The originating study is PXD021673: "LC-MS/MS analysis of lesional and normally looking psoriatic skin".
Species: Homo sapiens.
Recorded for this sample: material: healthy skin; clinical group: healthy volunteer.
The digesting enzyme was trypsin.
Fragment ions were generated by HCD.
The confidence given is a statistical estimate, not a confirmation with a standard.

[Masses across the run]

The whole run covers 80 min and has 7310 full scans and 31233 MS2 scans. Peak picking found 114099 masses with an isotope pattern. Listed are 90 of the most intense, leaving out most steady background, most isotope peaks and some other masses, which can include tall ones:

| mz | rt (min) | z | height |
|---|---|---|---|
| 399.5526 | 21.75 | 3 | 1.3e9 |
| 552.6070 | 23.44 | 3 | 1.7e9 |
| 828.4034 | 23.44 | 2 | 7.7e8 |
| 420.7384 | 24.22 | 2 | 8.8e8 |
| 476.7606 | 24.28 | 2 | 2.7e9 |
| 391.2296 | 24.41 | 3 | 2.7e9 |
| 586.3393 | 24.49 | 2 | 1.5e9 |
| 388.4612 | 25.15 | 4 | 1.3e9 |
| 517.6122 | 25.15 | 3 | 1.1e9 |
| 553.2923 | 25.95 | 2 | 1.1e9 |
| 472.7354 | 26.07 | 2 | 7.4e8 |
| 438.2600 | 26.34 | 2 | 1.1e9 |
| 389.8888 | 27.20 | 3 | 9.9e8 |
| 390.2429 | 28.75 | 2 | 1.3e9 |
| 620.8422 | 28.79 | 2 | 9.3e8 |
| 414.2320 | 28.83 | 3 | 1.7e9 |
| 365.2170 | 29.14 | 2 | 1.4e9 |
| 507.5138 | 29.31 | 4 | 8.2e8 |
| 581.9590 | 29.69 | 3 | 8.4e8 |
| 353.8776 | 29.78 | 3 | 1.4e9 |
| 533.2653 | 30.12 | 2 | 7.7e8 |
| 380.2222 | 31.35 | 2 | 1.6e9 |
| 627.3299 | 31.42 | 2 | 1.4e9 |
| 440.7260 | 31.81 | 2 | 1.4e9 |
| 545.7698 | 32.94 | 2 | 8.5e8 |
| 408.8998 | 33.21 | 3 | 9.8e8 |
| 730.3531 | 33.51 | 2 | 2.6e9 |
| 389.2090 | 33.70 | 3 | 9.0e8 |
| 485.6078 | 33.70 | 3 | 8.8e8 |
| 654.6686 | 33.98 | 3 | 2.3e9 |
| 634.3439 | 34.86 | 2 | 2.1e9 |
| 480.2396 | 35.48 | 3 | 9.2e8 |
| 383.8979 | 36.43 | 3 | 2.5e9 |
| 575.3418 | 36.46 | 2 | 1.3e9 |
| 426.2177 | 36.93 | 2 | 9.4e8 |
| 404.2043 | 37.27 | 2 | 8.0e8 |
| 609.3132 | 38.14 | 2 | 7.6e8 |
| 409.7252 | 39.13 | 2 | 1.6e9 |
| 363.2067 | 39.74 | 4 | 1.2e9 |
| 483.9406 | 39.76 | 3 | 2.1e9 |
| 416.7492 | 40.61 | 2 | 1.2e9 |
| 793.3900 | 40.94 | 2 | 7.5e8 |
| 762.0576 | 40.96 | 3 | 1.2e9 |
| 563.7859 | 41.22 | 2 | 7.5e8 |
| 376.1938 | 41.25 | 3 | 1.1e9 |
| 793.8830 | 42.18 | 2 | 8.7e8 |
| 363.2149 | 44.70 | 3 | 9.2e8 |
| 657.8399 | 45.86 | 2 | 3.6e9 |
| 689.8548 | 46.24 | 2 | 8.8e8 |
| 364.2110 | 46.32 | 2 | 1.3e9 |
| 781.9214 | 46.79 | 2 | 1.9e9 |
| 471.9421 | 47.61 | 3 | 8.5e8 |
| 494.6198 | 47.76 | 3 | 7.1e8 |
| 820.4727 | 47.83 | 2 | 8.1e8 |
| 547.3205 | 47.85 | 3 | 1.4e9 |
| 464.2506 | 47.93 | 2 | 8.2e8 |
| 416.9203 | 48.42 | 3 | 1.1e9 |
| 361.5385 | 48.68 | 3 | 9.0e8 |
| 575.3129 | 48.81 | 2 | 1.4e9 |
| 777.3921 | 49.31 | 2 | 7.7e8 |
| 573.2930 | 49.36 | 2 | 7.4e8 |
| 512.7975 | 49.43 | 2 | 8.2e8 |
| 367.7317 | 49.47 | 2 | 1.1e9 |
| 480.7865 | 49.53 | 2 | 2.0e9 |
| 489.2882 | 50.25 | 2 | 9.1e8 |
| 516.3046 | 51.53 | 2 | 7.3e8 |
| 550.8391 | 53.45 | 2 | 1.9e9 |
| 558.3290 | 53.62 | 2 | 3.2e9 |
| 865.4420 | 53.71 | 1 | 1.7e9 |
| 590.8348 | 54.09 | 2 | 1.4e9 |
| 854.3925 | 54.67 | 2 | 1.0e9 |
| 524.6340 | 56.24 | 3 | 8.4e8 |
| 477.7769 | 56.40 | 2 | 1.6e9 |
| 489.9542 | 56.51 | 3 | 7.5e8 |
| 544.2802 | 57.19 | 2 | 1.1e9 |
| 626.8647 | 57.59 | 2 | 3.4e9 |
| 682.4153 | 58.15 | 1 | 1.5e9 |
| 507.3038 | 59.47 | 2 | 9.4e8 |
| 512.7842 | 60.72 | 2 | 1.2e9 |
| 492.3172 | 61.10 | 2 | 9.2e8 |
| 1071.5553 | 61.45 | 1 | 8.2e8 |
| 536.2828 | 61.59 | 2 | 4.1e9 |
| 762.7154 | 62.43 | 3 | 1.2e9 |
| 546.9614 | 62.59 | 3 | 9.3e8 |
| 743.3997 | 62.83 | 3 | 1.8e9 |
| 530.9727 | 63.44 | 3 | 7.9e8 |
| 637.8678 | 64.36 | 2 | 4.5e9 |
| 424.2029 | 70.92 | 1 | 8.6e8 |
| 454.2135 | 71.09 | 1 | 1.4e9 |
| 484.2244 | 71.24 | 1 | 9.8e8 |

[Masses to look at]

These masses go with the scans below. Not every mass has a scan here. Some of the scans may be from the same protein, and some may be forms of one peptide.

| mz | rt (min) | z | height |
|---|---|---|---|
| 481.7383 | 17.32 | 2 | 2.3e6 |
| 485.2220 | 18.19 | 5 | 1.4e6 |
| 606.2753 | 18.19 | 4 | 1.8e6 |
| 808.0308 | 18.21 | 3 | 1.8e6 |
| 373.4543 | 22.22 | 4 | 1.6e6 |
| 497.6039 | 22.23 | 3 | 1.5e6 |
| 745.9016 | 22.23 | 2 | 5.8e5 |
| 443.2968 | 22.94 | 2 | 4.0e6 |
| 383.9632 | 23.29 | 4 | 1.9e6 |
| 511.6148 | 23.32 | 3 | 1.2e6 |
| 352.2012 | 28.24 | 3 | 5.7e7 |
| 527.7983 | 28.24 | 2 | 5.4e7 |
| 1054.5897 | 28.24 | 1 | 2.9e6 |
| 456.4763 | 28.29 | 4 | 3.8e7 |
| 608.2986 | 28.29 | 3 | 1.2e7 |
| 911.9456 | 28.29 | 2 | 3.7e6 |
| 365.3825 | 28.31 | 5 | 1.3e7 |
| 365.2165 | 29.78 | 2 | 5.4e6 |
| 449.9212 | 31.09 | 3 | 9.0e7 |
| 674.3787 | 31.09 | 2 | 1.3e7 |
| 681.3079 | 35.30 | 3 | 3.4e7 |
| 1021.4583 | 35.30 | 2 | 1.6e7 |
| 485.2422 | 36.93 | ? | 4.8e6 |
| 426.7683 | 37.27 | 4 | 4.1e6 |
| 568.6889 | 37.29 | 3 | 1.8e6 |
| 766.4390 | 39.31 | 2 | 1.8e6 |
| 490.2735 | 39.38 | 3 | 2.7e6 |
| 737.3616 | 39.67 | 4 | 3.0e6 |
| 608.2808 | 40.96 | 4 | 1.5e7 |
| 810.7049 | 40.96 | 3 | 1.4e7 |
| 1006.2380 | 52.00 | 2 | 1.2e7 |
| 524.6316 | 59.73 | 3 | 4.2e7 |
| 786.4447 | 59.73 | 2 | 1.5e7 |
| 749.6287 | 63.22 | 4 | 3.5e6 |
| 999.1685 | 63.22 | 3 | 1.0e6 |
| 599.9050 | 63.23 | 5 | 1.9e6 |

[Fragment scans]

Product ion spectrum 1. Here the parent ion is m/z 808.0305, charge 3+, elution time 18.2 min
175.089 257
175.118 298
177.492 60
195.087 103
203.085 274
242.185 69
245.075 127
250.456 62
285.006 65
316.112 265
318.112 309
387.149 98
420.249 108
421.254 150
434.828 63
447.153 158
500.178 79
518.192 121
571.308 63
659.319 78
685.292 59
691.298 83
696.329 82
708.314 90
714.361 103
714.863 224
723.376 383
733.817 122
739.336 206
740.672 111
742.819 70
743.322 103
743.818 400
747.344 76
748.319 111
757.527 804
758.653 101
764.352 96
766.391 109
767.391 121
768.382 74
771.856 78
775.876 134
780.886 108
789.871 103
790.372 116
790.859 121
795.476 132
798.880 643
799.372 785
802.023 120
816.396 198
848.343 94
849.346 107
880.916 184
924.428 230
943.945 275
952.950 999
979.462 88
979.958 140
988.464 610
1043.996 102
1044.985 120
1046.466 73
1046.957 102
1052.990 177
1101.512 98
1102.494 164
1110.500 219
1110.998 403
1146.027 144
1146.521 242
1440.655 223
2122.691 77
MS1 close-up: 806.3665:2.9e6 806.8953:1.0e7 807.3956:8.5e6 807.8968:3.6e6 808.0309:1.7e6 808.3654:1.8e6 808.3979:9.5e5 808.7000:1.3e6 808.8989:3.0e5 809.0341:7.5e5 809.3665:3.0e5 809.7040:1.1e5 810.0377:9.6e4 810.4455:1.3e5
Candidate sequences:
1. MADEAGSEADHEGTHSTKRGHAK (high, 90%)
Protein: Fibrinogen alpha chain (FGA, P02671)
What each peak is: {"a2": 175.089, "int. GH": 195.087, "b2": 203.085, "int. DE": 245.075, "int. ADE": 316.112, "b3": 318.112, "int. ADEA": 387.149, "b4": 447.153, "b5-H2O": 500.178, "b5": 518.192, "y13-H2O 2+": 714.361, "y13-NH3 2+": 714.863, "y13 2+": 723.376, "y21 3+": 740.672, "y22 3+": 764.352, "y14 2+": 780.886, "precursor-H2O 3+": 802.023, "y15 2+": 816.396, "y16 2+": 880.916, "y17 2+": 924.428, "y18-H2O 2+": 943.945, "y18 2+": 952.950, "y19-H2O 2+": 979.462, "y19-NH3 2+": 979.958, "y19 2+": 988.464, "y20-H2O 2+": 1043.996, "y20 2+": 1052.990, "y21-H2O 2+": 1101.512, "y21 2+": 1110.500, "y21 2+ isotope": 1110.998, "y22 2+": 1146.027, "y22 2+ isotope": 1146.521}

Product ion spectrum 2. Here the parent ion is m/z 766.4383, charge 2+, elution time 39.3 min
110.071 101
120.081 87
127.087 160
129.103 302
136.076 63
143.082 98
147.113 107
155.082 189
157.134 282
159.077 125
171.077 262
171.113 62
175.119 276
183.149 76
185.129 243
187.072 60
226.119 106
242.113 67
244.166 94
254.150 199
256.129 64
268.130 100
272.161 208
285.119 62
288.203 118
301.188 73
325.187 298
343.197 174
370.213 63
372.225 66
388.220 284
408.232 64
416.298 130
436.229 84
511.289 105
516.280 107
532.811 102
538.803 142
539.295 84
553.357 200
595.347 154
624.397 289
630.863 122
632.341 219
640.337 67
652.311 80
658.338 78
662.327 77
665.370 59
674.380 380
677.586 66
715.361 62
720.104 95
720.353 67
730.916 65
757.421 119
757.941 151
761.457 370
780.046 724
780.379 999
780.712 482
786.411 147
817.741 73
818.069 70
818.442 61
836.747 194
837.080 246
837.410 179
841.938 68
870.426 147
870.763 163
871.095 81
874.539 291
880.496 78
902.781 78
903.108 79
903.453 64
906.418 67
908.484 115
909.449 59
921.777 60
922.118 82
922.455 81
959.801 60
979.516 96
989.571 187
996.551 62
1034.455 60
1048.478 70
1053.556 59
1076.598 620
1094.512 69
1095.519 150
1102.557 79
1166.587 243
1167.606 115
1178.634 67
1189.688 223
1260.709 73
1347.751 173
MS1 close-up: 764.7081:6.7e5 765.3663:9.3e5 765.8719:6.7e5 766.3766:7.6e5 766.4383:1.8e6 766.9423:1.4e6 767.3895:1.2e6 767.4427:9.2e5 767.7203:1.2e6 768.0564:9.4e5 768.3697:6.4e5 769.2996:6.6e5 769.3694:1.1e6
Candidate sequences:
1. ALSALSDLHAHKLR (very high, 99%)
Protein: Hemoglobin subunit alpha (HBA1, P69905) (or a close relative)
What each peak is: {"imm H": 110.071, "a2": 157.134, "y1": 175.119, "b2": 185.129, "a3": 244.166, "b3-H2O": 254.150, "b3": 272.161, "y2": 288.203, "b4-H2O": 325.187, "b4": 343.197, "y3": 416.298, "y9 2+": 538.803, "y4": 553.357, "y10 2+": 595.347, "y5": 624.397, "y11 2+": 630.863, "b7-H2O": 640.337, "b7": 658.338, "y12-H2O 2+": 665.370, "y12 2+": 674.380, "y13 2+": 730.916, "y6": 761.457, "y7": 874.539, "a9": 880.496, "b9": 908.484, "b10": 979.516, "y8": 989.571, "y9": 1076.598, "y10": 1189.688, "y11": 1260.709, "y12": 1347.751}

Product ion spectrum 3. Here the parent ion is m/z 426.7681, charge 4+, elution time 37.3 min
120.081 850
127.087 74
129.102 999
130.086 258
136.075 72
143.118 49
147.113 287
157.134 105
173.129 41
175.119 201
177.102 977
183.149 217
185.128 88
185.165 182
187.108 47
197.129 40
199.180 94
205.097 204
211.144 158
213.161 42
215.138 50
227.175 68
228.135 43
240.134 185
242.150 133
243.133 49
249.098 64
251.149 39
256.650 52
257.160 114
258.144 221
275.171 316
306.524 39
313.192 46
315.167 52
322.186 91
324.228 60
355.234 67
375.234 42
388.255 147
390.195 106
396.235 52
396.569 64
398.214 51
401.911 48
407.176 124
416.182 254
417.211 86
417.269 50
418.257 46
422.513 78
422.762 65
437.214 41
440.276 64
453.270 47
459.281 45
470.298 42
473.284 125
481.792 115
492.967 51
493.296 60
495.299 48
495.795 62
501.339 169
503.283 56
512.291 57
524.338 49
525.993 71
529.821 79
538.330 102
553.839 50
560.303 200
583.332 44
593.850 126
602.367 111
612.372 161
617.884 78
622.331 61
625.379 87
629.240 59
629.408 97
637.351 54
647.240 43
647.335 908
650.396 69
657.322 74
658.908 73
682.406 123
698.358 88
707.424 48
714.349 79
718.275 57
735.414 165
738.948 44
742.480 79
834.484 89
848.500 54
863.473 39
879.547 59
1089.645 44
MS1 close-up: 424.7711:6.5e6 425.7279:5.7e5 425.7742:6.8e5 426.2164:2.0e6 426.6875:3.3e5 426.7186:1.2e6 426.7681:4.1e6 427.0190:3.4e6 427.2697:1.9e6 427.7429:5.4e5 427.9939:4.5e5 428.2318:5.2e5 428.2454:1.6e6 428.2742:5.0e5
Candidate sequences:
1. KVIEKVQHIQLLQK (very high, 99%)
Protein: Fibrinogen alpha chain (FGA, P02671)
What each peak is: {"y1-H2O": 129.102, "y1-NH3": 130.086, "y1": 147.113, "b2-NH3": 211.144, "y2-H2O": 257.160, "y2-NH3": 258.144, "y2": 275.171, "b3-NH3": 324.228, "int. IQL": 355.234, "y3": 388.255, "b10 3+": 401.911, "precursor-NH3 4+": 422.513, "precursor-NH3 4+ isotope": 422.762, "y7 2+": 440.276, "b4-NH3": 453.270, "b4": 470.298, "b8-NH3 2+": 473.284, "b8 2+": 481.792, "y12 3+": 492.967, "y4": 501.339, "y13 3+": 525.993, "b9-NH3 2+": 529.821, "b9 2+": 538.330, "y9 2+": 553.839, "b10-NH3 2+": 593.850, "b10 2+": 602.367, "y5-NH3": 612.372, "y10 2+": 617.884, "b11-NH3 2+": 650.396, "b11 2+": 658.908, "y11 2+": 682.406, "y12 2+": 738.948, "y6": 742.480, "y7": 879.547, "y9-NH3": 1089.645}
Probably co-isolated: GFSGLDGAK [z=2] - b2 205.097, y4 390.195, y5 503.283, y6 560.303, y7 647.335

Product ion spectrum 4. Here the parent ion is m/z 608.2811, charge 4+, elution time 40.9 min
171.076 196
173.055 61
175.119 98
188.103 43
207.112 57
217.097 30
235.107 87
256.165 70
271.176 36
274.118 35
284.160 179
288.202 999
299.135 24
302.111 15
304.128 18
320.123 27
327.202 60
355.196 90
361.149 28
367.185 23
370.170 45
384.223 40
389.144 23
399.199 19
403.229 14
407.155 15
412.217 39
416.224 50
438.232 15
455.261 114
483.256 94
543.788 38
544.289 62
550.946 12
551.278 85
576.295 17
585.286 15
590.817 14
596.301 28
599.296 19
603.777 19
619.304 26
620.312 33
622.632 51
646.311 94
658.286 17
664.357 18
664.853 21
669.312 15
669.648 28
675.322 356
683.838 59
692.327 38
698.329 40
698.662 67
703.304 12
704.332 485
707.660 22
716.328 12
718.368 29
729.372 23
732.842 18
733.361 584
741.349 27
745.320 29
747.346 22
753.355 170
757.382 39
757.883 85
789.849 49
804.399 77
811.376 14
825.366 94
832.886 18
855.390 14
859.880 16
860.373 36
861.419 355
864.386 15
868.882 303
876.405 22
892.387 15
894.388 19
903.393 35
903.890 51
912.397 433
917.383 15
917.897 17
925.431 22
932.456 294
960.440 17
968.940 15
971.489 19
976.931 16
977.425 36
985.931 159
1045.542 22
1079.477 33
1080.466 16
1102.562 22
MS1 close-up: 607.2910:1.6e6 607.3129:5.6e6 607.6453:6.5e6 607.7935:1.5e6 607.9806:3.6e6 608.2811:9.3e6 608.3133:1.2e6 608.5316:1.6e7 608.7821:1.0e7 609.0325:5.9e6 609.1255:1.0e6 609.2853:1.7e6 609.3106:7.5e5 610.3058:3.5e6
Candidate sequences:
1. GDFSSANNRDNTYNRVSEDLR (very high, 99%)
Protein: Fibrinogen alpha chain (FGA, P02671)
What each peak is: {"b2": 173.055, "y1": 175.119, "y2-NH3": 271.176, "y2": 288.202, "b3-H2O": 302.111, "b3": 320.123, "b4-H2O": 389.144, "y3": 403.229, "b4": 407.155, "y9 2+": 576.295, "precursor-H2O 4+": 603.777, "y5": 619.304, "y15 3+": 622.632, "y16 3+": 646.311, "y17 3+": 675.322, "y11 2+": 683.838, "y18 3+": 704.332, "y6": 718.368, "y12-NH3 2+": 732.842, "y12 2+": 741.349, "y19 3+": 753.355, "y8-NH3": 971.489}

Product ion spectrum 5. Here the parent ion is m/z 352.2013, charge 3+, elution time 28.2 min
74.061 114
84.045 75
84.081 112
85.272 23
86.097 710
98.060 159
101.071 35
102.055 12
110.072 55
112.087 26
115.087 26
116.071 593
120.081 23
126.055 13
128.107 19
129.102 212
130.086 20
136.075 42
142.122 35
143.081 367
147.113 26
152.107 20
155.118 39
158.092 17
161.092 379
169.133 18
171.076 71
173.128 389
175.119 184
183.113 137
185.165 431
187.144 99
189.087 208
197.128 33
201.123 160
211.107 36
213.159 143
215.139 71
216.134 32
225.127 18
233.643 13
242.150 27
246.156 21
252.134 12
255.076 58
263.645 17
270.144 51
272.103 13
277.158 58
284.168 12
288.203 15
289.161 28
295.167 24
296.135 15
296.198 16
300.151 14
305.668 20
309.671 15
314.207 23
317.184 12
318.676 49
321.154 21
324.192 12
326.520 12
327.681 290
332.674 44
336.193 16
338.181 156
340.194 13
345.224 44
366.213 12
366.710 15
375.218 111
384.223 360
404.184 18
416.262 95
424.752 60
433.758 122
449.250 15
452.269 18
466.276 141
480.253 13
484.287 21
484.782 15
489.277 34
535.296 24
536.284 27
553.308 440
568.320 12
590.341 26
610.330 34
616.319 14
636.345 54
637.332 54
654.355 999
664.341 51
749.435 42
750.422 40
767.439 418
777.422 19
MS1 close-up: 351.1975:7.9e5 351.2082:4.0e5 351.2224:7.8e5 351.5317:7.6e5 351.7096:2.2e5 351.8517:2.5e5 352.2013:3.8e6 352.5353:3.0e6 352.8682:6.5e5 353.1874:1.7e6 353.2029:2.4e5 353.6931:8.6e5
Candidate sequences:
1. STVLTSKYR (very high, 99%)
Protein: Hemoglobin subunit alpha (HBA1, P69905) (or a close relative)
What each peak is: {"imm T": 74.061, "imm K-NH3": 84.081, "imm L/I": 86.097, "imm R-NH3": 112.087, "imm Y": 136.075, "y1-NH3": 158.092, "a2": 161.092, "b2-H2O": 171.076, "int. TV-CO": 173.128, "y1": 175.119, "int. TV-H2O": 183.113, "int. VL-CO": 185.165, "int. LT-CO": 187.144, "b2": 189.087, "int. LT-H2O": 197.128, "int. TV": 201.123, "int. VL": 213.159, "int. LT": 215.139, "int. SK": 216.134, "y3-NH3 2+": 225.127, "y3 2+": 233.643, "b3-H2O": 270.144, "y4 2+": 277.158, "int. TVL-H2O": 296.198, "int. TVL": 314.207, "int. TSK": 317.184, "y5-H2O 2+": 318.676, "y2-NH3": 321.154, "y5 2+": 327.681, "y2": 338.181, "y6-H2O 2+": 375.218, "y6 2+": 384.223, "y7-H2O 2+": 424.752, "y7 2+": 433.758, "y3-NH3": 449.250, "y3": 466.276, "y8 2+": 484.287, "y4-H2O": 535.296, "y4-NH3": 536.284, "y4": 553.308, "y5-H2O": 636.345, "y5-NH3": 637.332, "y5": 654.355, "y6-H2O": 749.435, "y6": 767.439}

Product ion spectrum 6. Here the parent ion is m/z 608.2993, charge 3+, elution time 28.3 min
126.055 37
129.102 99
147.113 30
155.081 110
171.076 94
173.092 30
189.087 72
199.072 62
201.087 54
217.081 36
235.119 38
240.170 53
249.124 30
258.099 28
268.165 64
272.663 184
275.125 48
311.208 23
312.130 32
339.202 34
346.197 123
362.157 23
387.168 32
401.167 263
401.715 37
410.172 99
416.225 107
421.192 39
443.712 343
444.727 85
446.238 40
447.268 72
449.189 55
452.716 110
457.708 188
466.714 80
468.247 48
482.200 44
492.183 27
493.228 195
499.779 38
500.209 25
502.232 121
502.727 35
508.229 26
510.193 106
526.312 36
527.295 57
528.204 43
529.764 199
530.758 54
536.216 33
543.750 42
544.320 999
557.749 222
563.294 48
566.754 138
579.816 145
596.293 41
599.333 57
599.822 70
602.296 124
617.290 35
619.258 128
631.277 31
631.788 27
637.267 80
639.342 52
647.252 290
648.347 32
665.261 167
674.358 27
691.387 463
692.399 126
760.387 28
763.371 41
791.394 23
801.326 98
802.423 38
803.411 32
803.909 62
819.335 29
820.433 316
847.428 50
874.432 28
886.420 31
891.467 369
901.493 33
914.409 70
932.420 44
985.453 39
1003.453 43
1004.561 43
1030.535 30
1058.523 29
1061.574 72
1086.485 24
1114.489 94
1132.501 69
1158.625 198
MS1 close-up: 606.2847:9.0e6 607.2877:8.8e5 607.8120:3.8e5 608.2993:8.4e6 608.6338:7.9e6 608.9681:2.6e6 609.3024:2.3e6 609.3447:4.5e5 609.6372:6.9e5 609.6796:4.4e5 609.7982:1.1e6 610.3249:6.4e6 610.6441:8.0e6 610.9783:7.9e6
Candidate sequences:
1. ESSSHHPGIAEFPSRGK (very high, 99%)
Protein: Fibrinogen alpha chain (FGA, P02671)
What each peak is: {"y1-H2O": 129.102, "y1": 147.113, "int. PG": 155.081, "int. AE-CO": 173.092, "a2": 189.087, "b2-H2O": 199.072, "int. AE": 201.087, "b2": 217.081, "int. HP": 235.119, "int. PGI": 268.165, "y5 2+": 272.663, "int. HH": 275.125, "int. SSH": 312.130, "int. PGIA": 339.202, "y6 2+": 346.197, "int. SHH": 362.157, "b8-H2O 2+": 401.167, "y7-H2O 2+": 401.715, "b8 2+": 410.172, "y8 2+": 446.238, "y4": 447.268, "int. SSHH": 449.189, "b9-H2O 2+": 457.708, "b9 2+": 466.714, "int. PGIAE": 468.247, "b10-H2O 2+": 493.228, "a5": 500.209, "b10 2+": 502.232, "b5-H2O": 510.193, "y5-H2O": 526.312, "y5-NH3": 527.295, "b5": 528.204, "y5": 544.320, "b11-H2O 2+": 557.749, "b11 2+": 566.754, "y11 2+": 579.816, "precursor-H2O 3+": 602.296, "b12-H2O 2+": 631.277, "a6": 637.267, "y12-H2O 2+": 639.342, "b6-H2O": 647.252, "y12 2+": 648.347, "b6": 665.261, "y6-NH3": 674.358, "y6": 691.387, "y14 2+": 760.387, "b8-H2O": 801.326, "y7-H2O": 802.423, "y7-NH3": 803.411, "y15 2+": 803.909, "b8": 819.335, "y7": 820.433, "y16 2+": 847.428, "y8": 891.467, "b9-H2O": 914.409, "b9": 932.420, "b10-H2O": 985.453, "b10": 1003.453, "y10": 1061.574, "b11-H2O": 1114.489, "b11": 1132.501, "y11": 1158.625}

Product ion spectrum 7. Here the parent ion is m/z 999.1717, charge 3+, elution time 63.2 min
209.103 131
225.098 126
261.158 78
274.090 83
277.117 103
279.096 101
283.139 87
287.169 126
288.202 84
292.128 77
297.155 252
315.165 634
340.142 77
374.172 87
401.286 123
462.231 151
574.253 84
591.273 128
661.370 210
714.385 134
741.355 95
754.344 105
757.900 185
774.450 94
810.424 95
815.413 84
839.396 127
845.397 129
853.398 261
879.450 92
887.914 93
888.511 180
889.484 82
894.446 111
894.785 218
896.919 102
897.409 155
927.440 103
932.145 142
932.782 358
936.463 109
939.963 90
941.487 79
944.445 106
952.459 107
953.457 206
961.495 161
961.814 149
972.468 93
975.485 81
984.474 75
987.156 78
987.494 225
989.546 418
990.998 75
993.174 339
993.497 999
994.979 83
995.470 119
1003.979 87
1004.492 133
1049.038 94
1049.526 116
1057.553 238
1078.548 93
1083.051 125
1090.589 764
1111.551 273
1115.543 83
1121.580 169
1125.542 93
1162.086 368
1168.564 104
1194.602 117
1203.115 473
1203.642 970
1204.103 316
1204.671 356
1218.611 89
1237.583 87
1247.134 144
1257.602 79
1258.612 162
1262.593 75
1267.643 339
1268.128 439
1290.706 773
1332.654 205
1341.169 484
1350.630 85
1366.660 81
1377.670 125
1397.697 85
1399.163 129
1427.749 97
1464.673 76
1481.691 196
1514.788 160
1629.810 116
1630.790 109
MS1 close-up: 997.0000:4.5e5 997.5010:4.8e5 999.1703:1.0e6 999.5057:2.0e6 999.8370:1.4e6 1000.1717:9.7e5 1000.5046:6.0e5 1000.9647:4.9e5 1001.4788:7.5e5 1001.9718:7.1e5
Candidate sequences:
1. NSLFEYQKNNKDSHSLTTNIMEILR (very high, 99%)
Protein: Fibrinogen alpha chain (FGA, P02671)
What each peak is: {"int. SH": 225.098, "int. LF": 261.158, "int. FE": 277.117, "a3": 287.169, "y2": 288.202, "int. YQ": 292.128, "b3-H2O": 297.155, "b3": 315.165, "int. IME": 374.172, "y3": 401.286, "b4": 462.231, "b5-NH3": 574.253, "b5": 591.273, "y5": 661.370, "y12 2+": 714.385, "b12 2+": 741.355, "b6": 754.344, "y13 2+": 757.900, "y6": 774.450, "y14 2+": 815.413, "b14 2+": 853.398, "y15 2+": 879.450, "b15-H2O 2+": 887.914, "y22 3+": 894.446, "y22 3+ isotope": 894.785, "b15 2+": 896.919, "y23 3+": 932.145, "b16-H2O 2+": 944.445, "b16 2+": 953.457, "y8": 989.546, "precursor-H2O 3+": 993.174, "y17 2+": 993.497, "b17-H2O 2+": 994.979, "b17-NH3 2+": 995.470, "b17 2+": 1003.979, "y18-NH3 2+": 1049.038, "y18 2+": 1057.553, "y9": 1090.589, "y19 2+": 1121.580, "y20-NH3 2+": 1194.602, "y20 2+": 1203.115, "y21-H2O 2+": 1258.612, "y21 2+": 1267.643, "y11": 1290.706, "y22-NH3 2+": 1332.654, "y22 2+": 1341.169, "b11": 1366.660, "y23 2+": 1397.697, "y12": 1427.749, "b12-NH3": 1464.673, "b12": 1481.691, "y13": 1514.788, "y14": 1629.810}

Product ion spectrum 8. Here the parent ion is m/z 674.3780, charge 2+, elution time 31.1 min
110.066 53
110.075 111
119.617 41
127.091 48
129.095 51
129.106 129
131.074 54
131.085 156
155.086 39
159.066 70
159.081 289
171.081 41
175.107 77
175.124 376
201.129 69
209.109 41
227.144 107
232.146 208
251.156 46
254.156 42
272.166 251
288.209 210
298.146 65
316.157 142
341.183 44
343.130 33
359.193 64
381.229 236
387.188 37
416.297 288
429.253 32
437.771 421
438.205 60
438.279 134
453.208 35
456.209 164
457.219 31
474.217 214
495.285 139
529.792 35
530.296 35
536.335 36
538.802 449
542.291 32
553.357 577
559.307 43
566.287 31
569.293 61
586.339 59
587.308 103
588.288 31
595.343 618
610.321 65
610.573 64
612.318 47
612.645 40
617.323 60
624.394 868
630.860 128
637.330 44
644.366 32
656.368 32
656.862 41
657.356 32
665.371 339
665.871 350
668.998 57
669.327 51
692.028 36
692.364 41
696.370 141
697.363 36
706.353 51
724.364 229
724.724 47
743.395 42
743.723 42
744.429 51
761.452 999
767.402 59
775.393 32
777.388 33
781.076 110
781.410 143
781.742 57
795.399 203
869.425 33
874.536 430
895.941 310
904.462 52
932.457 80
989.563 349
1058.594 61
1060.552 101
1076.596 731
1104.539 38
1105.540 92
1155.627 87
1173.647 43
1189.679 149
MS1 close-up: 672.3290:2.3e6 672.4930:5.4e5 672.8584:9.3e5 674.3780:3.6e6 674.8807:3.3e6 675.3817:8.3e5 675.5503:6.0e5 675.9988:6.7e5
Compared with scan 2, this peptide measures about 184.12 Da lighter. The peaks in common include scan 2's y6, y7, y8, y9, y9 2+, y10, y10 2+ and y11 2+. Moved by the same mass: that scan's b7 to 474.217 (b5 here), b9 to 724.364 (b7 here), b10 to 795.399 (b8 here).
Candidate sequences:
1. SALSDLHAHKLR (very high, 99%)
Protein: Hemoglobin subunit alpha (HBA1, P69905) (or a close relative)
What each peak is: {"b4-H2O": 341.183, "b4": 359.193, "y6 2+": 381.229, "int. ALSD": 387.188, "y3": 416.297, "y7 2+": 437.771, "int. SDLH": 453.208, "b5-H2O": 456.209, "b5": 474.217, "y8 2+": 495.285, "y9-H2O 2+": 529.792, "y9-H2O 2+ isotope": 530.296, "y4-NH3": 536.335, "y9 2+": 538.802, "y4": 553.357, "a6": 559.307, "b6-H2O": 569.293, "y10-H2O 2+": 586.339, "b6": 587.308, "y10 2+": 595.343, "y5": 624.394, "y11 2+": 630.860, "precursor-H2O 2+": 665.371, "precursor-H2O 2+ isotope": 665.871, "a7": 696.370, "b7-H2O": 706.353, "b7": 724.364, "y6-NH3": 744.429, "y6": 761.452, "a8": 767.402, "b8-H2O": 777.388, "b8": 795.399, "y7": 874.536, "a9": 904.462, "b9": 932.457, "y8": 989.563, "y9-H2O": 1058.594, "b10": 1060.552, "y9": 1076.596, "b11-H2O": 1155.627, "b11": 1173.647, "y10": 1189.679}

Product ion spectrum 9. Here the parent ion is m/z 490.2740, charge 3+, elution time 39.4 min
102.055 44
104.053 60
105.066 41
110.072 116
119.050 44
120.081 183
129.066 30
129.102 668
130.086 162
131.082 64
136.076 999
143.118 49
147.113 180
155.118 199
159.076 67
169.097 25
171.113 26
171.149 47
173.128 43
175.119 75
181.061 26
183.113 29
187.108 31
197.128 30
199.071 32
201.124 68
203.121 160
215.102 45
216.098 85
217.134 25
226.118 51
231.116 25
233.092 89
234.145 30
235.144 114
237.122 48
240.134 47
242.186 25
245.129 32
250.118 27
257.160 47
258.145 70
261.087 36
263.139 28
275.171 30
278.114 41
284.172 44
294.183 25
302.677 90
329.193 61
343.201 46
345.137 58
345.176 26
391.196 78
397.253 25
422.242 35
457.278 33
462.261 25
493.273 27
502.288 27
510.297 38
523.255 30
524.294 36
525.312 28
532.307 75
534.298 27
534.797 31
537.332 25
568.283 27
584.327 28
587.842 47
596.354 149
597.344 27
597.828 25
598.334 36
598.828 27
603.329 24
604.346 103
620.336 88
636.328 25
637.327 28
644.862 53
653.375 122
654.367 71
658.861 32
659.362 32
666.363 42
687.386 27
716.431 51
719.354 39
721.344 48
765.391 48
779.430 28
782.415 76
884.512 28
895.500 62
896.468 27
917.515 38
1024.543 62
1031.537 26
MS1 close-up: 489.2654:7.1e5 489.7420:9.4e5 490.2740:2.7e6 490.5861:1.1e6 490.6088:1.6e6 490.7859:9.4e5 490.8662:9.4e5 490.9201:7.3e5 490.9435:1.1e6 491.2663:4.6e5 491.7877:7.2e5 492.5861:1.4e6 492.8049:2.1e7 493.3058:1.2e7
Candidate sequences:
1. YNKLRQPFFQK (very high, 99%)
Protein: Protein SET (SET, Q01105) (or a close relative)
What each peak is: {"imm F": 120.081, "y1-H2O": 129.102, "y1-NH3": 130.086, "imm Y": 136.076, "y1": 147.113, "a2": 250.118, "y2-H2O": 257.160, "y2-NH3": 258.145, "b2-NH3": 261.087, "y2": 275.171, "b2": 278.114, "b5-H2O 2+": 329.193, "y3": 422.242, "b8 2+": 524.294, "y8 2+": 532.307, "y9-NH3 2+": 587.842, "y9 2+": 596.354, "b9 2+": 597.828, "b9 2+ isotope": 598.334, "y10-NH3 2+": 644.862, "y10 2+": 653.375, "y5": 666.363}

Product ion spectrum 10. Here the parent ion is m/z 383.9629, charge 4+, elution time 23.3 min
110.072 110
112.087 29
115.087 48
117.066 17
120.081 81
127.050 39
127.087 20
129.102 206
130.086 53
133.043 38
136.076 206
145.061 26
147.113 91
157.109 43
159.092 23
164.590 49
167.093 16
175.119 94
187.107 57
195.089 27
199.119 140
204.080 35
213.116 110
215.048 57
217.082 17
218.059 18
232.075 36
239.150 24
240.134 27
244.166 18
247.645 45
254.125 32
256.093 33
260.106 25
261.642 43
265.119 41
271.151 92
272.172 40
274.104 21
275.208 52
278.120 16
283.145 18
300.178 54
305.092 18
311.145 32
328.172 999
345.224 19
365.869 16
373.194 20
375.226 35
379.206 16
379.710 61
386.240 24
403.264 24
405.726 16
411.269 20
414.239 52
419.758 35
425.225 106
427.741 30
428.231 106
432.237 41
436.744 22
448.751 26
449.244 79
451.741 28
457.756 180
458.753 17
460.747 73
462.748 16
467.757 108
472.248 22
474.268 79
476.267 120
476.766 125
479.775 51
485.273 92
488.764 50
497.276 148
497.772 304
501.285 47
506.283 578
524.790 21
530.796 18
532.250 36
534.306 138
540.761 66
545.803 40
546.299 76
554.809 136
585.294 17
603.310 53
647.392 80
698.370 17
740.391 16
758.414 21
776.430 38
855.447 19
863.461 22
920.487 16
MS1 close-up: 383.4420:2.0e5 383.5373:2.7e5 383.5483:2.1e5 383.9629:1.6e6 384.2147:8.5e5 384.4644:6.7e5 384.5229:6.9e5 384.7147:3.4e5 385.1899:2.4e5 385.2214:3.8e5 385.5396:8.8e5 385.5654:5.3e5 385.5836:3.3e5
Candidate sequences:
1. NRGPPPSWGRRPR (very high, 99%)
Protein: Serine/arginine-rich splicing factor 3 (SRSF3, P84103)
What each peak is: {"imm R-NH3": 112.087, "y1-H2O": 157.109, "imm W": 159.092, "b3 2+": 164.590, "y1": 175.119, "b4 2+": 213.116, "b2-NH3": 254.125, "b5 2+": 261.642, "b2": 271.151, "y2": 272.172, "a3": 300.178, "b3-NH3": 311.145, "b3": 328.172, "precursor-NH3 4+": 379.710, "y6-NH3 2+": 405.726, "y6 2+": 414.239, "b4": 425.225, "y7-H2O 2+": 448.751, "y7-NH3 2+": 449.244, "y7 2+": 457.756, "y8-H2O 2+": 497.276, "y8-NH3 2+": 497.772, "y8 2+": 506.283, "y9-H2O 2+": 545.803, "y9-NH3 2+": 546.299, "y9 2+": 554.809, "int. PSWGRR": 740.391}
Probably co-isolated: AC[+57.0215]GSEIMQKK [z=3] - y1 147.113, b2 232.075, y2 275.208, y3 403.264, y4 534.306, y5 647.392, y6 776.430, y7 863.461, y8 920.487

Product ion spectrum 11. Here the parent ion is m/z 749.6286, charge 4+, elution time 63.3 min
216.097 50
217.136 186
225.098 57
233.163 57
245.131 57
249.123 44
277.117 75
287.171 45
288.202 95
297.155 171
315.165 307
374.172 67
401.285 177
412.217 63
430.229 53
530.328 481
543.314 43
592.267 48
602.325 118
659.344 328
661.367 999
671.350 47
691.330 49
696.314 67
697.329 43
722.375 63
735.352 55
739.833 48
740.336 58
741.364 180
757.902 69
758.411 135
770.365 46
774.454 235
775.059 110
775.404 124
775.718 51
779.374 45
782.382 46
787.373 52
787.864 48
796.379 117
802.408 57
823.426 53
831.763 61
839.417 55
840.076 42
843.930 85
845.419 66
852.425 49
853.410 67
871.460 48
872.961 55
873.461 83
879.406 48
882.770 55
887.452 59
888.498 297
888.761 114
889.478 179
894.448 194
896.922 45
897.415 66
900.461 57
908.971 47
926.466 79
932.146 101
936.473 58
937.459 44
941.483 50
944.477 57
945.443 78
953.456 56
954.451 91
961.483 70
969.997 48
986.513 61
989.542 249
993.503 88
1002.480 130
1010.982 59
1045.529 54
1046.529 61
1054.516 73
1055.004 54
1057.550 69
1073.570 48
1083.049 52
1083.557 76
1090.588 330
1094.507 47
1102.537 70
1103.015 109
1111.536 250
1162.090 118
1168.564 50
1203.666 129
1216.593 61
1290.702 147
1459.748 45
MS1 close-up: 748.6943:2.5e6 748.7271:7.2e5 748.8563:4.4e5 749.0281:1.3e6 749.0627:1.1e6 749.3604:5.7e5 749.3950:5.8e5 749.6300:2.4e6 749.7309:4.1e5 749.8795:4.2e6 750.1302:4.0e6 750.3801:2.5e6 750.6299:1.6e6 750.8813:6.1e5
Same neutral mass as scan 7, in a different charge state and at about the same time. Recurring here: scan 7's y8, y9, y11, y13 2+, y17 2+, y18 2+, y22 3+ and y23 3+.
Candidate sequences:
1. NSLFEYQKNNKDSHSLTTNIMEILR (very high, 99%)
Protein: Fibrinogen alpha chain (FGA, P02671)
What each peak is: {"int. TN": 216.097, "int. IM-CO": 217.136, "int. SH": 225.098, "int. IM": 245.131, "int. FE-CO": 249.123, "int. FE": 277.117, "a3": 287.171, "y2": 288.202, "b3-H2O": 297.155, "b3": 315.165, "int. IME": 374.172, "y3": 401.285, "int. LTTN": 430.229, "y4": 530.328, "y5": 661.367, "b12 2+": 741.364, "y13 2+": 757.902, "y6": 774.454, "y20 3+": 802.408, "y21 3+": 845.419, "b14 2+": 853.410, "y7-NH3": 871.460, "y7": 888.498, "y22 3+": 894.448, "b15 2+": 896.922, "y23 3+": 932.146, "y16 2+": 936.473, "b16 2+": 953.456, "y8": 989.542, "y17 2+": 993.503, "b18 2+": 1054.516, "y18 2+": 1057.550, "y9-NH3": 1073.570, "y9": 1090.588, "b19-NH3 2+": 1103.015, "b19 2+": 1111.536, "y10": 1203.666, "y11": 1290.702}

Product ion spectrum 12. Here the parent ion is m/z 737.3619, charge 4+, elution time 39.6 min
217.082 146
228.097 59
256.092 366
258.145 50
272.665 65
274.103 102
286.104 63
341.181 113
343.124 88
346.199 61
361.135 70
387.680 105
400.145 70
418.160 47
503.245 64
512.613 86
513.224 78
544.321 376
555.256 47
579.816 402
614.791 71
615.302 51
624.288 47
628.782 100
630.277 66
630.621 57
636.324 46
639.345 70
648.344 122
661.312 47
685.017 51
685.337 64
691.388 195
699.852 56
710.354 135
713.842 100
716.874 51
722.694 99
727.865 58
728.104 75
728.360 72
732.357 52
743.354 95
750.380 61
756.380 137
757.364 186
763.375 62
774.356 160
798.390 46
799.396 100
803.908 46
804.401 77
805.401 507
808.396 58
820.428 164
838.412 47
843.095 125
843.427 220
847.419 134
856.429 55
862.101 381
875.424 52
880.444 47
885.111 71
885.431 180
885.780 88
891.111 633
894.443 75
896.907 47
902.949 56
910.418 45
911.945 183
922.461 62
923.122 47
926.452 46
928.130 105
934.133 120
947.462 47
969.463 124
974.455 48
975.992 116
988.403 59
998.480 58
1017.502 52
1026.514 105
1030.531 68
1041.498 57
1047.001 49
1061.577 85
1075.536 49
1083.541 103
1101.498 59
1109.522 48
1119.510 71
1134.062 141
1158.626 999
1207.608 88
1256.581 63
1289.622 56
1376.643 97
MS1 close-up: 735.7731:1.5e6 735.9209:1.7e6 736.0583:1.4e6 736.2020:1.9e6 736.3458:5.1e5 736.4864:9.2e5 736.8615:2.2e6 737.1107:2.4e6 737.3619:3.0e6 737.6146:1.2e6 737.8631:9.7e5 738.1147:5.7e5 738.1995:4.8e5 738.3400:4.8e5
Candidate sequences:
1. GSESGIFTNTKESSSHHPGIAEFPSRGK as its M+2 isotope (very high, 99%)
Protein: Fibrinogen alpha chain (FGA, P02671)
What each peak is: {"int. SE": 217.082, "b3-H2O": 256.092, "int. KE": 258.145, "y5 2+": 272.665, "b3": 274.103, "b4-H2O": 343.124, "y6 2+": 346.199, "b4": 361.135, "b5-H2O": 400.145, "b5": 418.160, "b6-H2O": 513.224, "y5": 544.321, "y11 2+": 579.816, "y12-H2O 2+": 639.345, "y12 2+": 648.344, "y6": 691.388, "y13 2+": 716.874, "y20 3+": 722.694, "precursor-H2O 4+": 732.357, "y21 3+": 756.380, "y15 2+": 803.908, "y22 3+": 805.401, "y7": 820.428, "y16-H2O 2+": 838.412, "y23 3+": 843.095, "y23 3+ isotope": 843.427, "y16 2+": 847.419, "y24 3+": 862.101, "y25 3+": 891.111, "y17-H2O 2+": 902.949, "y17 2+": 911.945, "y26 3+": 934.133, "y18 2+": 975.992, "y19-H2O 2+": 1017.502, "y19 2+": 1026.514, "y10": 1061.577, "y20 2+": 1083.541, "y21 2+": 1134.062, "y11": 1158.626, "y22 2+": 1207.608}

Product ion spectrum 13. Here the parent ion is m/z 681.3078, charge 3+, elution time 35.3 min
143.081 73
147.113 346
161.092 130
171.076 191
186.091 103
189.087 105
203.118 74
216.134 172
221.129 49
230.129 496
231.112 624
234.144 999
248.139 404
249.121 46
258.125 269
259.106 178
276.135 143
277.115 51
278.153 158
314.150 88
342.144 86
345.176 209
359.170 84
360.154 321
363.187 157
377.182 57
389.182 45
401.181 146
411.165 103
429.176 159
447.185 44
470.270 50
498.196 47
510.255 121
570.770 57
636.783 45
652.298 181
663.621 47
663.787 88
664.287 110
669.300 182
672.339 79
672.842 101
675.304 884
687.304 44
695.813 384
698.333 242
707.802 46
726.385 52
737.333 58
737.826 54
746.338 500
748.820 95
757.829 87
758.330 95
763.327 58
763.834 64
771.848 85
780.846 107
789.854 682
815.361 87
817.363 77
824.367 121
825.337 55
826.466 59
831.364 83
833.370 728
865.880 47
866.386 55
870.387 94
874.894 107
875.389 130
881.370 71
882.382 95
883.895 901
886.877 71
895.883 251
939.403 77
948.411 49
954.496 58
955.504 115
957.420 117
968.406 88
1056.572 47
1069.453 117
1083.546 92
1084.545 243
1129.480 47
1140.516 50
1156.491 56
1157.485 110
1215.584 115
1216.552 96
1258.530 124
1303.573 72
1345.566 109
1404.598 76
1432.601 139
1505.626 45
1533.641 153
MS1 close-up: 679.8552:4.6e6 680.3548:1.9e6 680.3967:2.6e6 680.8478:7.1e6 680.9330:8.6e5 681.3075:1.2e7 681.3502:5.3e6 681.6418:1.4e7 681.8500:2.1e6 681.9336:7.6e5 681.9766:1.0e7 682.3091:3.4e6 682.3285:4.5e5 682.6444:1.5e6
Candidate sequences:
1. QFTSSTSYNRGDSTFESK (very high, 99%)
Protein: Fibrinogen alpha chain (FGA, P02671)
What each peak is: {"y1": 147.113, "int. TS-CO": 161.092, "int. TS-H2O": 171.076, "int. TS": 189.087, "y2-H2O": 216.134, "int. FT-CO": 221.129, "int. FT-H2O": 231.112, "y2": 234.144, "a2": 248.139, "int. FT": 249.121, "b2-H2O": 258.125, "b2-NH3": 259.106, "b2": 276.135, "y3-H2O": 345.176, "b3-H2O": 359.170, "b3-NH3": 360.154, "y3": 363.187, "b3": 377.182, "b4-NH3": 447.185, "y4": 510.255, "y10 2+": 570.770, "b6": 652.298, "b12-H2O 2+": 663.787, "b12-NH3 2+": 664.287, "precursor-H2O 3+": 675.304, "y12-NH3 2+": 687.304, "y12 2+": 695.813, "y6": 698.333, "b13-NH3 2+": 707.802, "y13-H2O 2+": 737.333, "y13-NH3 2+": 737.826, "y13 2+": 746.338, "b14-H2O 2+": 757.829, "b14-H2O 2+ isotope": 758.330, "y14-H2O 2+": 780.846, "y14 2+": 789.854, "y15-H2O 2+": 824.367, "b15-H2O 2+": 831.364, "y15 2+": 833.370, "y8": 870.387, "y16-H2O 2+": 874.894, "y16-NH3 2+": 875.389, "y16 2+": 883.895, "b16-H2O 2+": 895.883, "b17-H2O 2+": 939.403, "b17 2+": 948.411, "y17 2+": 957.420, "y10": 1140.516}

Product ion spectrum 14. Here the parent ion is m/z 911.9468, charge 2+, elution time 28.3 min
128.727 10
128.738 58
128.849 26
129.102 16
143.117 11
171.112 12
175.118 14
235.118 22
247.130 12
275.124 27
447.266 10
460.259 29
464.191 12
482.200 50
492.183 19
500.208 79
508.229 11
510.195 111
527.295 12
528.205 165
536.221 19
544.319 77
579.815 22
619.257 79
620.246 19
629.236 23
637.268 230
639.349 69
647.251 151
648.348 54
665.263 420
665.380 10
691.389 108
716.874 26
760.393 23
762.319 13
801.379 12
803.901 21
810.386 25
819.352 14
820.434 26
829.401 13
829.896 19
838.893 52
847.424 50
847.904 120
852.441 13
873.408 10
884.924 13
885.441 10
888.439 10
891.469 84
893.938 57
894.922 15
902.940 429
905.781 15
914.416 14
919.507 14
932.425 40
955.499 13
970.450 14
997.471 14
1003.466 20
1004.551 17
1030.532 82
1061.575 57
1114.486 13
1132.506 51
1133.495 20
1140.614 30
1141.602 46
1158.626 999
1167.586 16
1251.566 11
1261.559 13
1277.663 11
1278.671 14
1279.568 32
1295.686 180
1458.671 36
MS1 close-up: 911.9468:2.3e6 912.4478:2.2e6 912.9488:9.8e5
The same neutral mass as scan 6, in a different charge state and at about the same time. Recurring here: that scan's y8, y10, y11, y11 2+, y12 2+, y14 2+, y15 2+ and y16 2+.
Candidate sequences:
1. ESSSHHPGIAEFPSRGK (very high, 99%)
Protein: Fibrinogen alpha chain (FGA, P02671)
What each peak is: {"y1-H2O": 129.102, "int. GI-CO": 143.117, "int. GI": 171.112, "int. HP": 235.118, "int. HH-CO": 247.130, "int. HH": 275.124, "y4": 447.266, "a5": 500.208, "b5-H2O": 510.195, "y5-NH3": 527.295, "b5": 528.205, "y5": 544.319, "y11 2+": 579.815, "a6": 637.268, "y12-H2O 2+": 639.349, "b6-H2O": 647.251, "y12 2+": 648.348, "b6": 665.263, "y6": 691.389, "y13 2+": 716.874, "y14 2+": 760.393, "b7": 762.319, "b15-H2O 2+": 801.379, "y15 2+": 803.901, "b15 2+": 810.386, "y7": 820.434, "b16-H2O 2+": 829.896, "b16 2+": 838.893, "y16 2+": 847.424, "y8": 891.469, "precursor-H2O 2+": 902.940, "b9-H2O": 914.416, "b9": 932.425, "b10": 1003.466, "y9": 1004.551, "y10": 1061.575, "b11-H2O": 1114.486, "b11": 1132.506, "y11-H2O": 1140.614, "y11-NH3": 1141.602, "y11": 1158.626, "b12-H2O": 1261.559, "y12-H2O": 1277.663, "y12-NH3": 1278.671, "b12": 1279.568, "y12": 1295.686}

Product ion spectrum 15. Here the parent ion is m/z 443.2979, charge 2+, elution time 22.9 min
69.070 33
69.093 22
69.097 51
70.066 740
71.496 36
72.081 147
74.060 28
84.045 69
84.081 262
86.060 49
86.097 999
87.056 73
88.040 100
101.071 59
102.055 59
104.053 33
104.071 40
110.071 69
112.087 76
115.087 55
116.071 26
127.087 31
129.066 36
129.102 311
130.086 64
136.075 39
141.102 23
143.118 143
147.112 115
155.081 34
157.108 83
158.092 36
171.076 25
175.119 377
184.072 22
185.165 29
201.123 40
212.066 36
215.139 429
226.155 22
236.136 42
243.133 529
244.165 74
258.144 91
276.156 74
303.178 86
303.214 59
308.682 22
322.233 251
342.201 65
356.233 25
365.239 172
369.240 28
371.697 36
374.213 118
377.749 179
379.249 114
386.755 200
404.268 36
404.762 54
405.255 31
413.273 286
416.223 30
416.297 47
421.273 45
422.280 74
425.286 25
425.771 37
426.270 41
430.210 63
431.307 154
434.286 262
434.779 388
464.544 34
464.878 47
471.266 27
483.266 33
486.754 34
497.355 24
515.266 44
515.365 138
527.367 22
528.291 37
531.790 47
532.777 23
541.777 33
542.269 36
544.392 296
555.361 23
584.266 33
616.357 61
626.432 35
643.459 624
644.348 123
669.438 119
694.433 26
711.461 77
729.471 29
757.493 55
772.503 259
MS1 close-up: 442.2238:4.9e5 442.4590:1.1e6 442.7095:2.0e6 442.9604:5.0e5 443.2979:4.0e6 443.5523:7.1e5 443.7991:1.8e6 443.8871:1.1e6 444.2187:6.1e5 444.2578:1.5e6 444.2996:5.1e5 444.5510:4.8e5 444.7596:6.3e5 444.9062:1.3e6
Candidate sequences:
1. IEVLKRK (high, 95%)
Protein: Fibrinogen alpha chain (FGA, P02671)
What each peak is: {"imm V": 72.081, "imm E-H2O": 84.045, "imm K-NH3": 84.081, "imm L/I": 86.097, "imm E": 102.055, "imm R-NH3": 112.087, "y1-H2O": 129.102, "y1-NH3": 130.086, "y1": 147.112, "a2": 215.139, "b2": 243.133, "y2": 303.214, "y5 2+": 322.233, "b3": 342.201, "y6-H2O 2+": 377.749, "y6 2+": 386.755, "y3": 431.307, "precursor-NH3 2+": 434.779, "int. VLKR": 497.355, "y4-NH3": 527.367, "y4": 544.392, "y5-NH3": 626.432, "y5": 643.459, "y6": 772.503}

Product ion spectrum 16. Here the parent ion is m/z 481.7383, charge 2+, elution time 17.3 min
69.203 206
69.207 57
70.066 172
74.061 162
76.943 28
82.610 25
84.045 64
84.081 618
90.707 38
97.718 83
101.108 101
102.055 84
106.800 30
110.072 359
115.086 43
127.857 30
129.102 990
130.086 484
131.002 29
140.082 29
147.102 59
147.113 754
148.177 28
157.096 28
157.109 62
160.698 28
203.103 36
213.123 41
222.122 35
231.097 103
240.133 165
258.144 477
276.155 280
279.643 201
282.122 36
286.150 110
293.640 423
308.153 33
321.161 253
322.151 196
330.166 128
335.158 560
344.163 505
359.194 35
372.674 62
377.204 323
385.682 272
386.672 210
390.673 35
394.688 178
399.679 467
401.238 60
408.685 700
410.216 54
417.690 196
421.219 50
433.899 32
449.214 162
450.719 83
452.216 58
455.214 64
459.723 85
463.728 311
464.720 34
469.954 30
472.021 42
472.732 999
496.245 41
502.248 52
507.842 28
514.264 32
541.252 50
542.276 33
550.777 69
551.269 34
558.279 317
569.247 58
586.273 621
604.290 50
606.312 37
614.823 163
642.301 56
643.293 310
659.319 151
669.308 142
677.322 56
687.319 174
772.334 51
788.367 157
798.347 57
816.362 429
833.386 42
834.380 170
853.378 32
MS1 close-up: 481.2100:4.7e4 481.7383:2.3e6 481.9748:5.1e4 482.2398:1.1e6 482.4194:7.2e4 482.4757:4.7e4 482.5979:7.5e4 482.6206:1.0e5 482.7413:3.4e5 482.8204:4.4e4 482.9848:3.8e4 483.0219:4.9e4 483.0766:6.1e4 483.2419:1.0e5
Candidate sequences:
1. REYHTEK (very high, 99%)
Protein: Fibrinogen alpha chain (FGA, P02671)
What each peak is: {"imm T": 74.061, "imm E-H2O": 84.045, "imm K-NH3": 84.081, "imm K": 101.108, "imm E": 102.055, "imm H": 110.072, "y1-H2O": 129.102, "y1-NH3": 130.086, "y1": 147.113, "int. TE-CO": 203.103, "int. TE": 231.097, "y2-H2O": 258.144, "y2": 276.155, "b2": 286.150, "b4 2+": 293.640, "b5-H2O 2+": 335.158, "b5 2+": 344.163, "y3-H2O": 359.194, "y3": 377.204, "b6-H2O 2+": 399.679, "b6 2+": 408.685, "a3": 421.219, "b3": 449.214, "precursor-H2O 2+": 472.732, "y4": 514.264, "a4": 558.279, "b4-NH3": 569.247, "b4": 586.273, "y5-H2O": 659.319, "b5-H2O": 669.308, "y5": 677.322, "b5": 687.319, "a6": 788.367, "b6-H2O": 798.347, "b6": 816.362}

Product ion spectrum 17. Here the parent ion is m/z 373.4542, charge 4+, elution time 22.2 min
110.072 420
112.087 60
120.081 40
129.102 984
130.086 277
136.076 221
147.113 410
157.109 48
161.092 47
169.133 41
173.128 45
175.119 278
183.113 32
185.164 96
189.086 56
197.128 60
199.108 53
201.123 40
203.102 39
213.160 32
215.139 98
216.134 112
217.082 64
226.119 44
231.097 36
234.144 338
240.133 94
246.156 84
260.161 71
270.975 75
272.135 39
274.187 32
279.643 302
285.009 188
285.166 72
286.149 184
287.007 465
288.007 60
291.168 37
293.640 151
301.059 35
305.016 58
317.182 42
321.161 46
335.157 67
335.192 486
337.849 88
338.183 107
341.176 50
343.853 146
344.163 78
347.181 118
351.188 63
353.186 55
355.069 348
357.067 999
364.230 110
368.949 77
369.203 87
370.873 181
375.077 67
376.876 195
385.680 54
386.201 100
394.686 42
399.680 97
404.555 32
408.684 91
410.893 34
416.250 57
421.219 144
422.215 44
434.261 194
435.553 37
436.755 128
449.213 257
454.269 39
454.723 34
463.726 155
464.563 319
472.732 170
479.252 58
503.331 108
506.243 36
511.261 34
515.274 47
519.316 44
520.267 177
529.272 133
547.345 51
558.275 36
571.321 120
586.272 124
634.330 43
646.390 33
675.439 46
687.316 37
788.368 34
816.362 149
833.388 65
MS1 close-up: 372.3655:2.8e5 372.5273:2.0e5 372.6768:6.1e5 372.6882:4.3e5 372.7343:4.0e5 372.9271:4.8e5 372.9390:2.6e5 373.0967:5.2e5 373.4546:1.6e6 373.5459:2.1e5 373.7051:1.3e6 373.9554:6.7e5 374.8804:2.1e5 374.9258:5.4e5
Relative to scan 16, this peptide measures about 528.33 Da heavier. The peaks in common include that scan's b3, b4, b4 2+, b5, b5 2+, b6, b6 2+ and y1.
Candidate sequences:
1. REYHTEKLVTSK (very high, 99%)
Protein: Fibrinogen alpha chain (FGA, P02671)
What each peak is: {"imm H": 110.072, "imm R-NH3": 112.087, "y1-H2O": 129.102, "y1-NH3": 130.086, "imm Y": 136.076, "y1": 147.113, "y2-H2O": 216.134, "y2": 234.144, "b2": 286.149, "b4 2+": 293.640, "y3-H2O": 317.182, "b5-H2O 2+": 335.157, "y3": 335.192, "b5 2+": 344.163, "b8 3+": 353.186, "precursor-H2O 4+": 368.949, "precursor-H2O 4+ isotope": 369.203, "b6-H2O 2+": 399.680, "b6 2+": 408.684, "y4-H2O": 416.250, "a3": 421.219, "y4": 434.261, "b3": 449.213, "b7-H2O 2+": 463.726, "b7 2+": 472.732, "b8-H2O 2+": 520.267, "b8 2+": 529.272, "y5": 547.345, "a4": 558.275, "b4": 586.272, "y6": 675.439, "b5": 687.316, "a6": 788.368, "b6": 816.362}

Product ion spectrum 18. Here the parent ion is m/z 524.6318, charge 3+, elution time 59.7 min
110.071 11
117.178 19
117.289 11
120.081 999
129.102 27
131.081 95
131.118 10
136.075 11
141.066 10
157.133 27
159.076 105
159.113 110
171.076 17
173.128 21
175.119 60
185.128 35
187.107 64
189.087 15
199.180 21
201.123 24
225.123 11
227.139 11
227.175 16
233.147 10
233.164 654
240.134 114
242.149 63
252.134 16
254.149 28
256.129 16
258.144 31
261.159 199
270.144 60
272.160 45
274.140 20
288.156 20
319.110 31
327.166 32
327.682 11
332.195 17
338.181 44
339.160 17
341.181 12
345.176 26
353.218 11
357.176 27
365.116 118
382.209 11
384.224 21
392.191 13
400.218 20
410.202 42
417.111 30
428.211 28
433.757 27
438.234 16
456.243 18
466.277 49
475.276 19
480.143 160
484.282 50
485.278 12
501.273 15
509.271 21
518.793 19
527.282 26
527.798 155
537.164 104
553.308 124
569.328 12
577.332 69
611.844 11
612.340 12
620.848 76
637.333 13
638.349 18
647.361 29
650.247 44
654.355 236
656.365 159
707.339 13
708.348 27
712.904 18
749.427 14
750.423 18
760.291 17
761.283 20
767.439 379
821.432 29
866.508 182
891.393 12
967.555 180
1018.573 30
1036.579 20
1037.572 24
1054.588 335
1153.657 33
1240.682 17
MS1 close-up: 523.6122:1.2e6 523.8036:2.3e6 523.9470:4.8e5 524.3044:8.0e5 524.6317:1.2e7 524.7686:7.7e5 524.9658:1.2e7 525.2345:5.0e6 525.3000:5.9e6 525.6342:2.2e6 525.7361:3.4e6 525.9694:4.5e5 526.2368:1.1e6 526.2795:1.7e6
Compared with scan 5, this peptide measures about 517.29 Da heavier. The peaks in common include that scan's y3, y4, y5, y5 2+, y6, y6 2+, y7 2+ and y8 2+.
Candidate sequences:
1. FLASVSTVLTSKYR (very high, 99%)
Protein: Hemoglobin subunit alpha (HBA1, P69905) (or a close relative)
What each peak is: {"imm F": 120.081, "int. AS-CO": 131.081, "imm Y": 136.075, "int. AS-H2O": 141.066, "int. LA-CO": 157.133, "int. AS": 159.076, "int. SV-CO": 159.113, "int. ST-H2O": 171.076, "int. TV-CO": 173.128, "y1": 175.119, "int. LA": 185.128, "int. SV": 187.107, "int. ST": 189.087, "int. TV": 201.123, "a2": 233.164, "int. ASV-H2O": 240.134, "int. LAS-H2O": 254.149, "int. SVS-H2O": 256.129, "int. ASV": 258.144, "b2": 261.159, "int. VST-H2O": 270.144, "int. LAS": 272.160, "int. SVS": 274.140, "int. VST": 288.156, "y5 2+": 327.682, "b3": 332.195, "y2": 338.181, "int. ASVS": 345.176, "y6 2+": 384.224, "y7 2+": 433.757, "y3": 466.277, "y8-H2O 2+": 475.276, "y8 2+": 484.282, "y9-H2O 2+": 518.793, "y9 2+": 527.798, "y4": 553.308, "y10 2+": 577.332, "y11-H2O 2+": 611.844, "y11-NH3 2+": 612.340, "y11 2+": 620.848, "y5-NH3": 637.333, "y12-H2O 2+": 647.361, "y5": 654.355, "y12 2+": 656.365, "y13 2+": 712.904, "y6-H2O": 749.427, "y6": 767.439, "y7": 866.508, "y8": 967.555, "y9-H2O": 1036.579, "y9": 1054.588, "y10": 1153.657, "y11": 1240.682}

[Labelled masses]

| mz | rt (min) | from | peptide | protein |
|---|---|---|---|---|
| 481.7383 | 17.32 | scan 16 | REYHTEK | FGA |
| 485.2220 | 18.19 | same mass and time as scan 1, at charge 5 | MADEAGSEADHEGTHSTKRGHAK | FGA |
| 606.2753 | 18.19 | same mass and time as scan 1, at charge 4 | MADEAGSEADHEGTHSTKRGHAK | FGA |
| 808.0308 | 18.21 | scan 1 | MADEAGSEADHEGTHSTKRGHAK | FGA |
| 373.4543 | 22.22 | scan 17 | REYHTEKLVTSK | FGA |
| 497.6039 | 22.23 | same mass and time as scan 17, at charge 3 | REYHTEKLVTSK | FGA |
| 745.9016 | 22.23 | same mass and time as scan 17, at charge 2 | REYHTEKLVTSK | FGA |
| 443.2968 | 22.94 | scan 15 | IEVLKRK | FGA |
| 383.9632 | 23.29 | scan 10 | NRGPPPSWGRRPR | SRSF3 |
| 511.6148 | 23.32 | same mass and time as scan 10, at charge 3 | NRGPPPSWGRRPR | SRSF3 |
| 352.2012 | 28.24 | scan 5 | STVLTSKYR | HBA1 (or a close relative) |
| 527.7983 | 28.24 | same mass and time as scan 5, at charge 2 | STVLTSKYR | HBA1 (or a close relative) |
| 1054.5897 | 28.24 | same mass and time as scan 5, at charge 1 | STVLTSKYR | HBA1 (or a close relative) |
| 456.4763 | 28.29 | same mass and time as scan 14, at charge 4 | ESSSHHPGIAEFPSRGK | FGA |
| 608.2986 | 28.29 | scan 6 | ESSSHHPGIAEFPSRGK | FGA |
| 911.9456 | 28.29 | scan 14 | ESSSHHPGIAEFPSRGK | FGA |
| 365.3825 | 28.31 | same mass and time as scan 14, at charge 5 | ESSSHHPGIAEFPSRGK | FGA |
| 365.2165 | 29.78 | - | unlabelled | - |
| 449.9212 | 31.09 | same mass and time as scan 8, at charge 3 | SALSDLHAHKLR | HBA1 (or a close relative) |
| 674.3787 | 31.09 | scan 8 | SALSDLHAHKLR | HBA1 (or a close relative) |
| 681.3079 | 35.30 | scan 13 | QFTSSTSYNRGDSTFESK | FGA |
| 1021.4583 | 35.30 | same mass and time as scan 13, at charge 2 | QFTSSTSYNRGDSTFESK | FGA |
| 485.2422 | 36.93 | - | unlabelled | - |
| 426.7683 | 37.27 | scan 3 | KVIEKVQHIQLLQK | FGA |
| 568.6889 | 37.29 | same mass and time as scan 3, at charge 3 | KVIEKVQHIQLLQK | FGA |
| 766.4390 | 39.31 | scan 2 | ALSALSDLHAHKLR | HBA1 (or a close relative) |
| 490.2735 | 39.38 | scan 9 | YNKLRQPFFQK | SET (or a close relative) |
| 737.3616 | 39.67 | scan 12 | GSESGIFTNTKESSSHHPGIAEFPSRGK as its M+2 isotope | FGA |
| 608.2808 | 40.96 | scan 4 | GDFSSANNRDNTYNRVSEDLR | FGA |
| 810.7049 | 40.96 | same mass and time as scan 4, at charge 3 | GDFSSANNRDNTYNRVSEDLR | FGA |
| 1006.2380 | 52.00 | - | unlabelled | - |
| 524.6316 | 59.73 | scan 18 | FLASVSTVLTSKYR | HBA1 (or a close relative) |
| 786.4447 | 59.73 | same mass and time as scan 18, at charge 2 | FLASVSTVLTSKYR | HBA1 (or a close relative) |
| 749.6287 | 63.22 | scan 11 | NSLFEYQKNNKDSHSLTTNIMEILR | FGA |
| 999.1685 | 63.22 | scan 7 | NSLFEYQKNNKDSHSLTTNIMEILR | FGA |
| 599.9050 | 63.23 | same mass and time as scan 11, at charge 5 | NSLFEYQKNNKDSHSLTTNIMEILR | FGA |

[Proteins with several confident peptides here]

- Scans 1, 3, 4, 6, 7, 11, 12, 13, 14, 15, 16 and 17: 10 peptides of Fibrinogen alpha chain (FGA, P02671). These scans cover residues 90-135, 138-157, 426-437, 548-575, 582-599 and 603-625 of its 866 residues.
- Scans 2, 5, 8 and 18: 4 peptides of Hemoglobin subunit alpha (HBA1, P69905). These scans cover residues 80-93 and 129-142 of its 142 residues.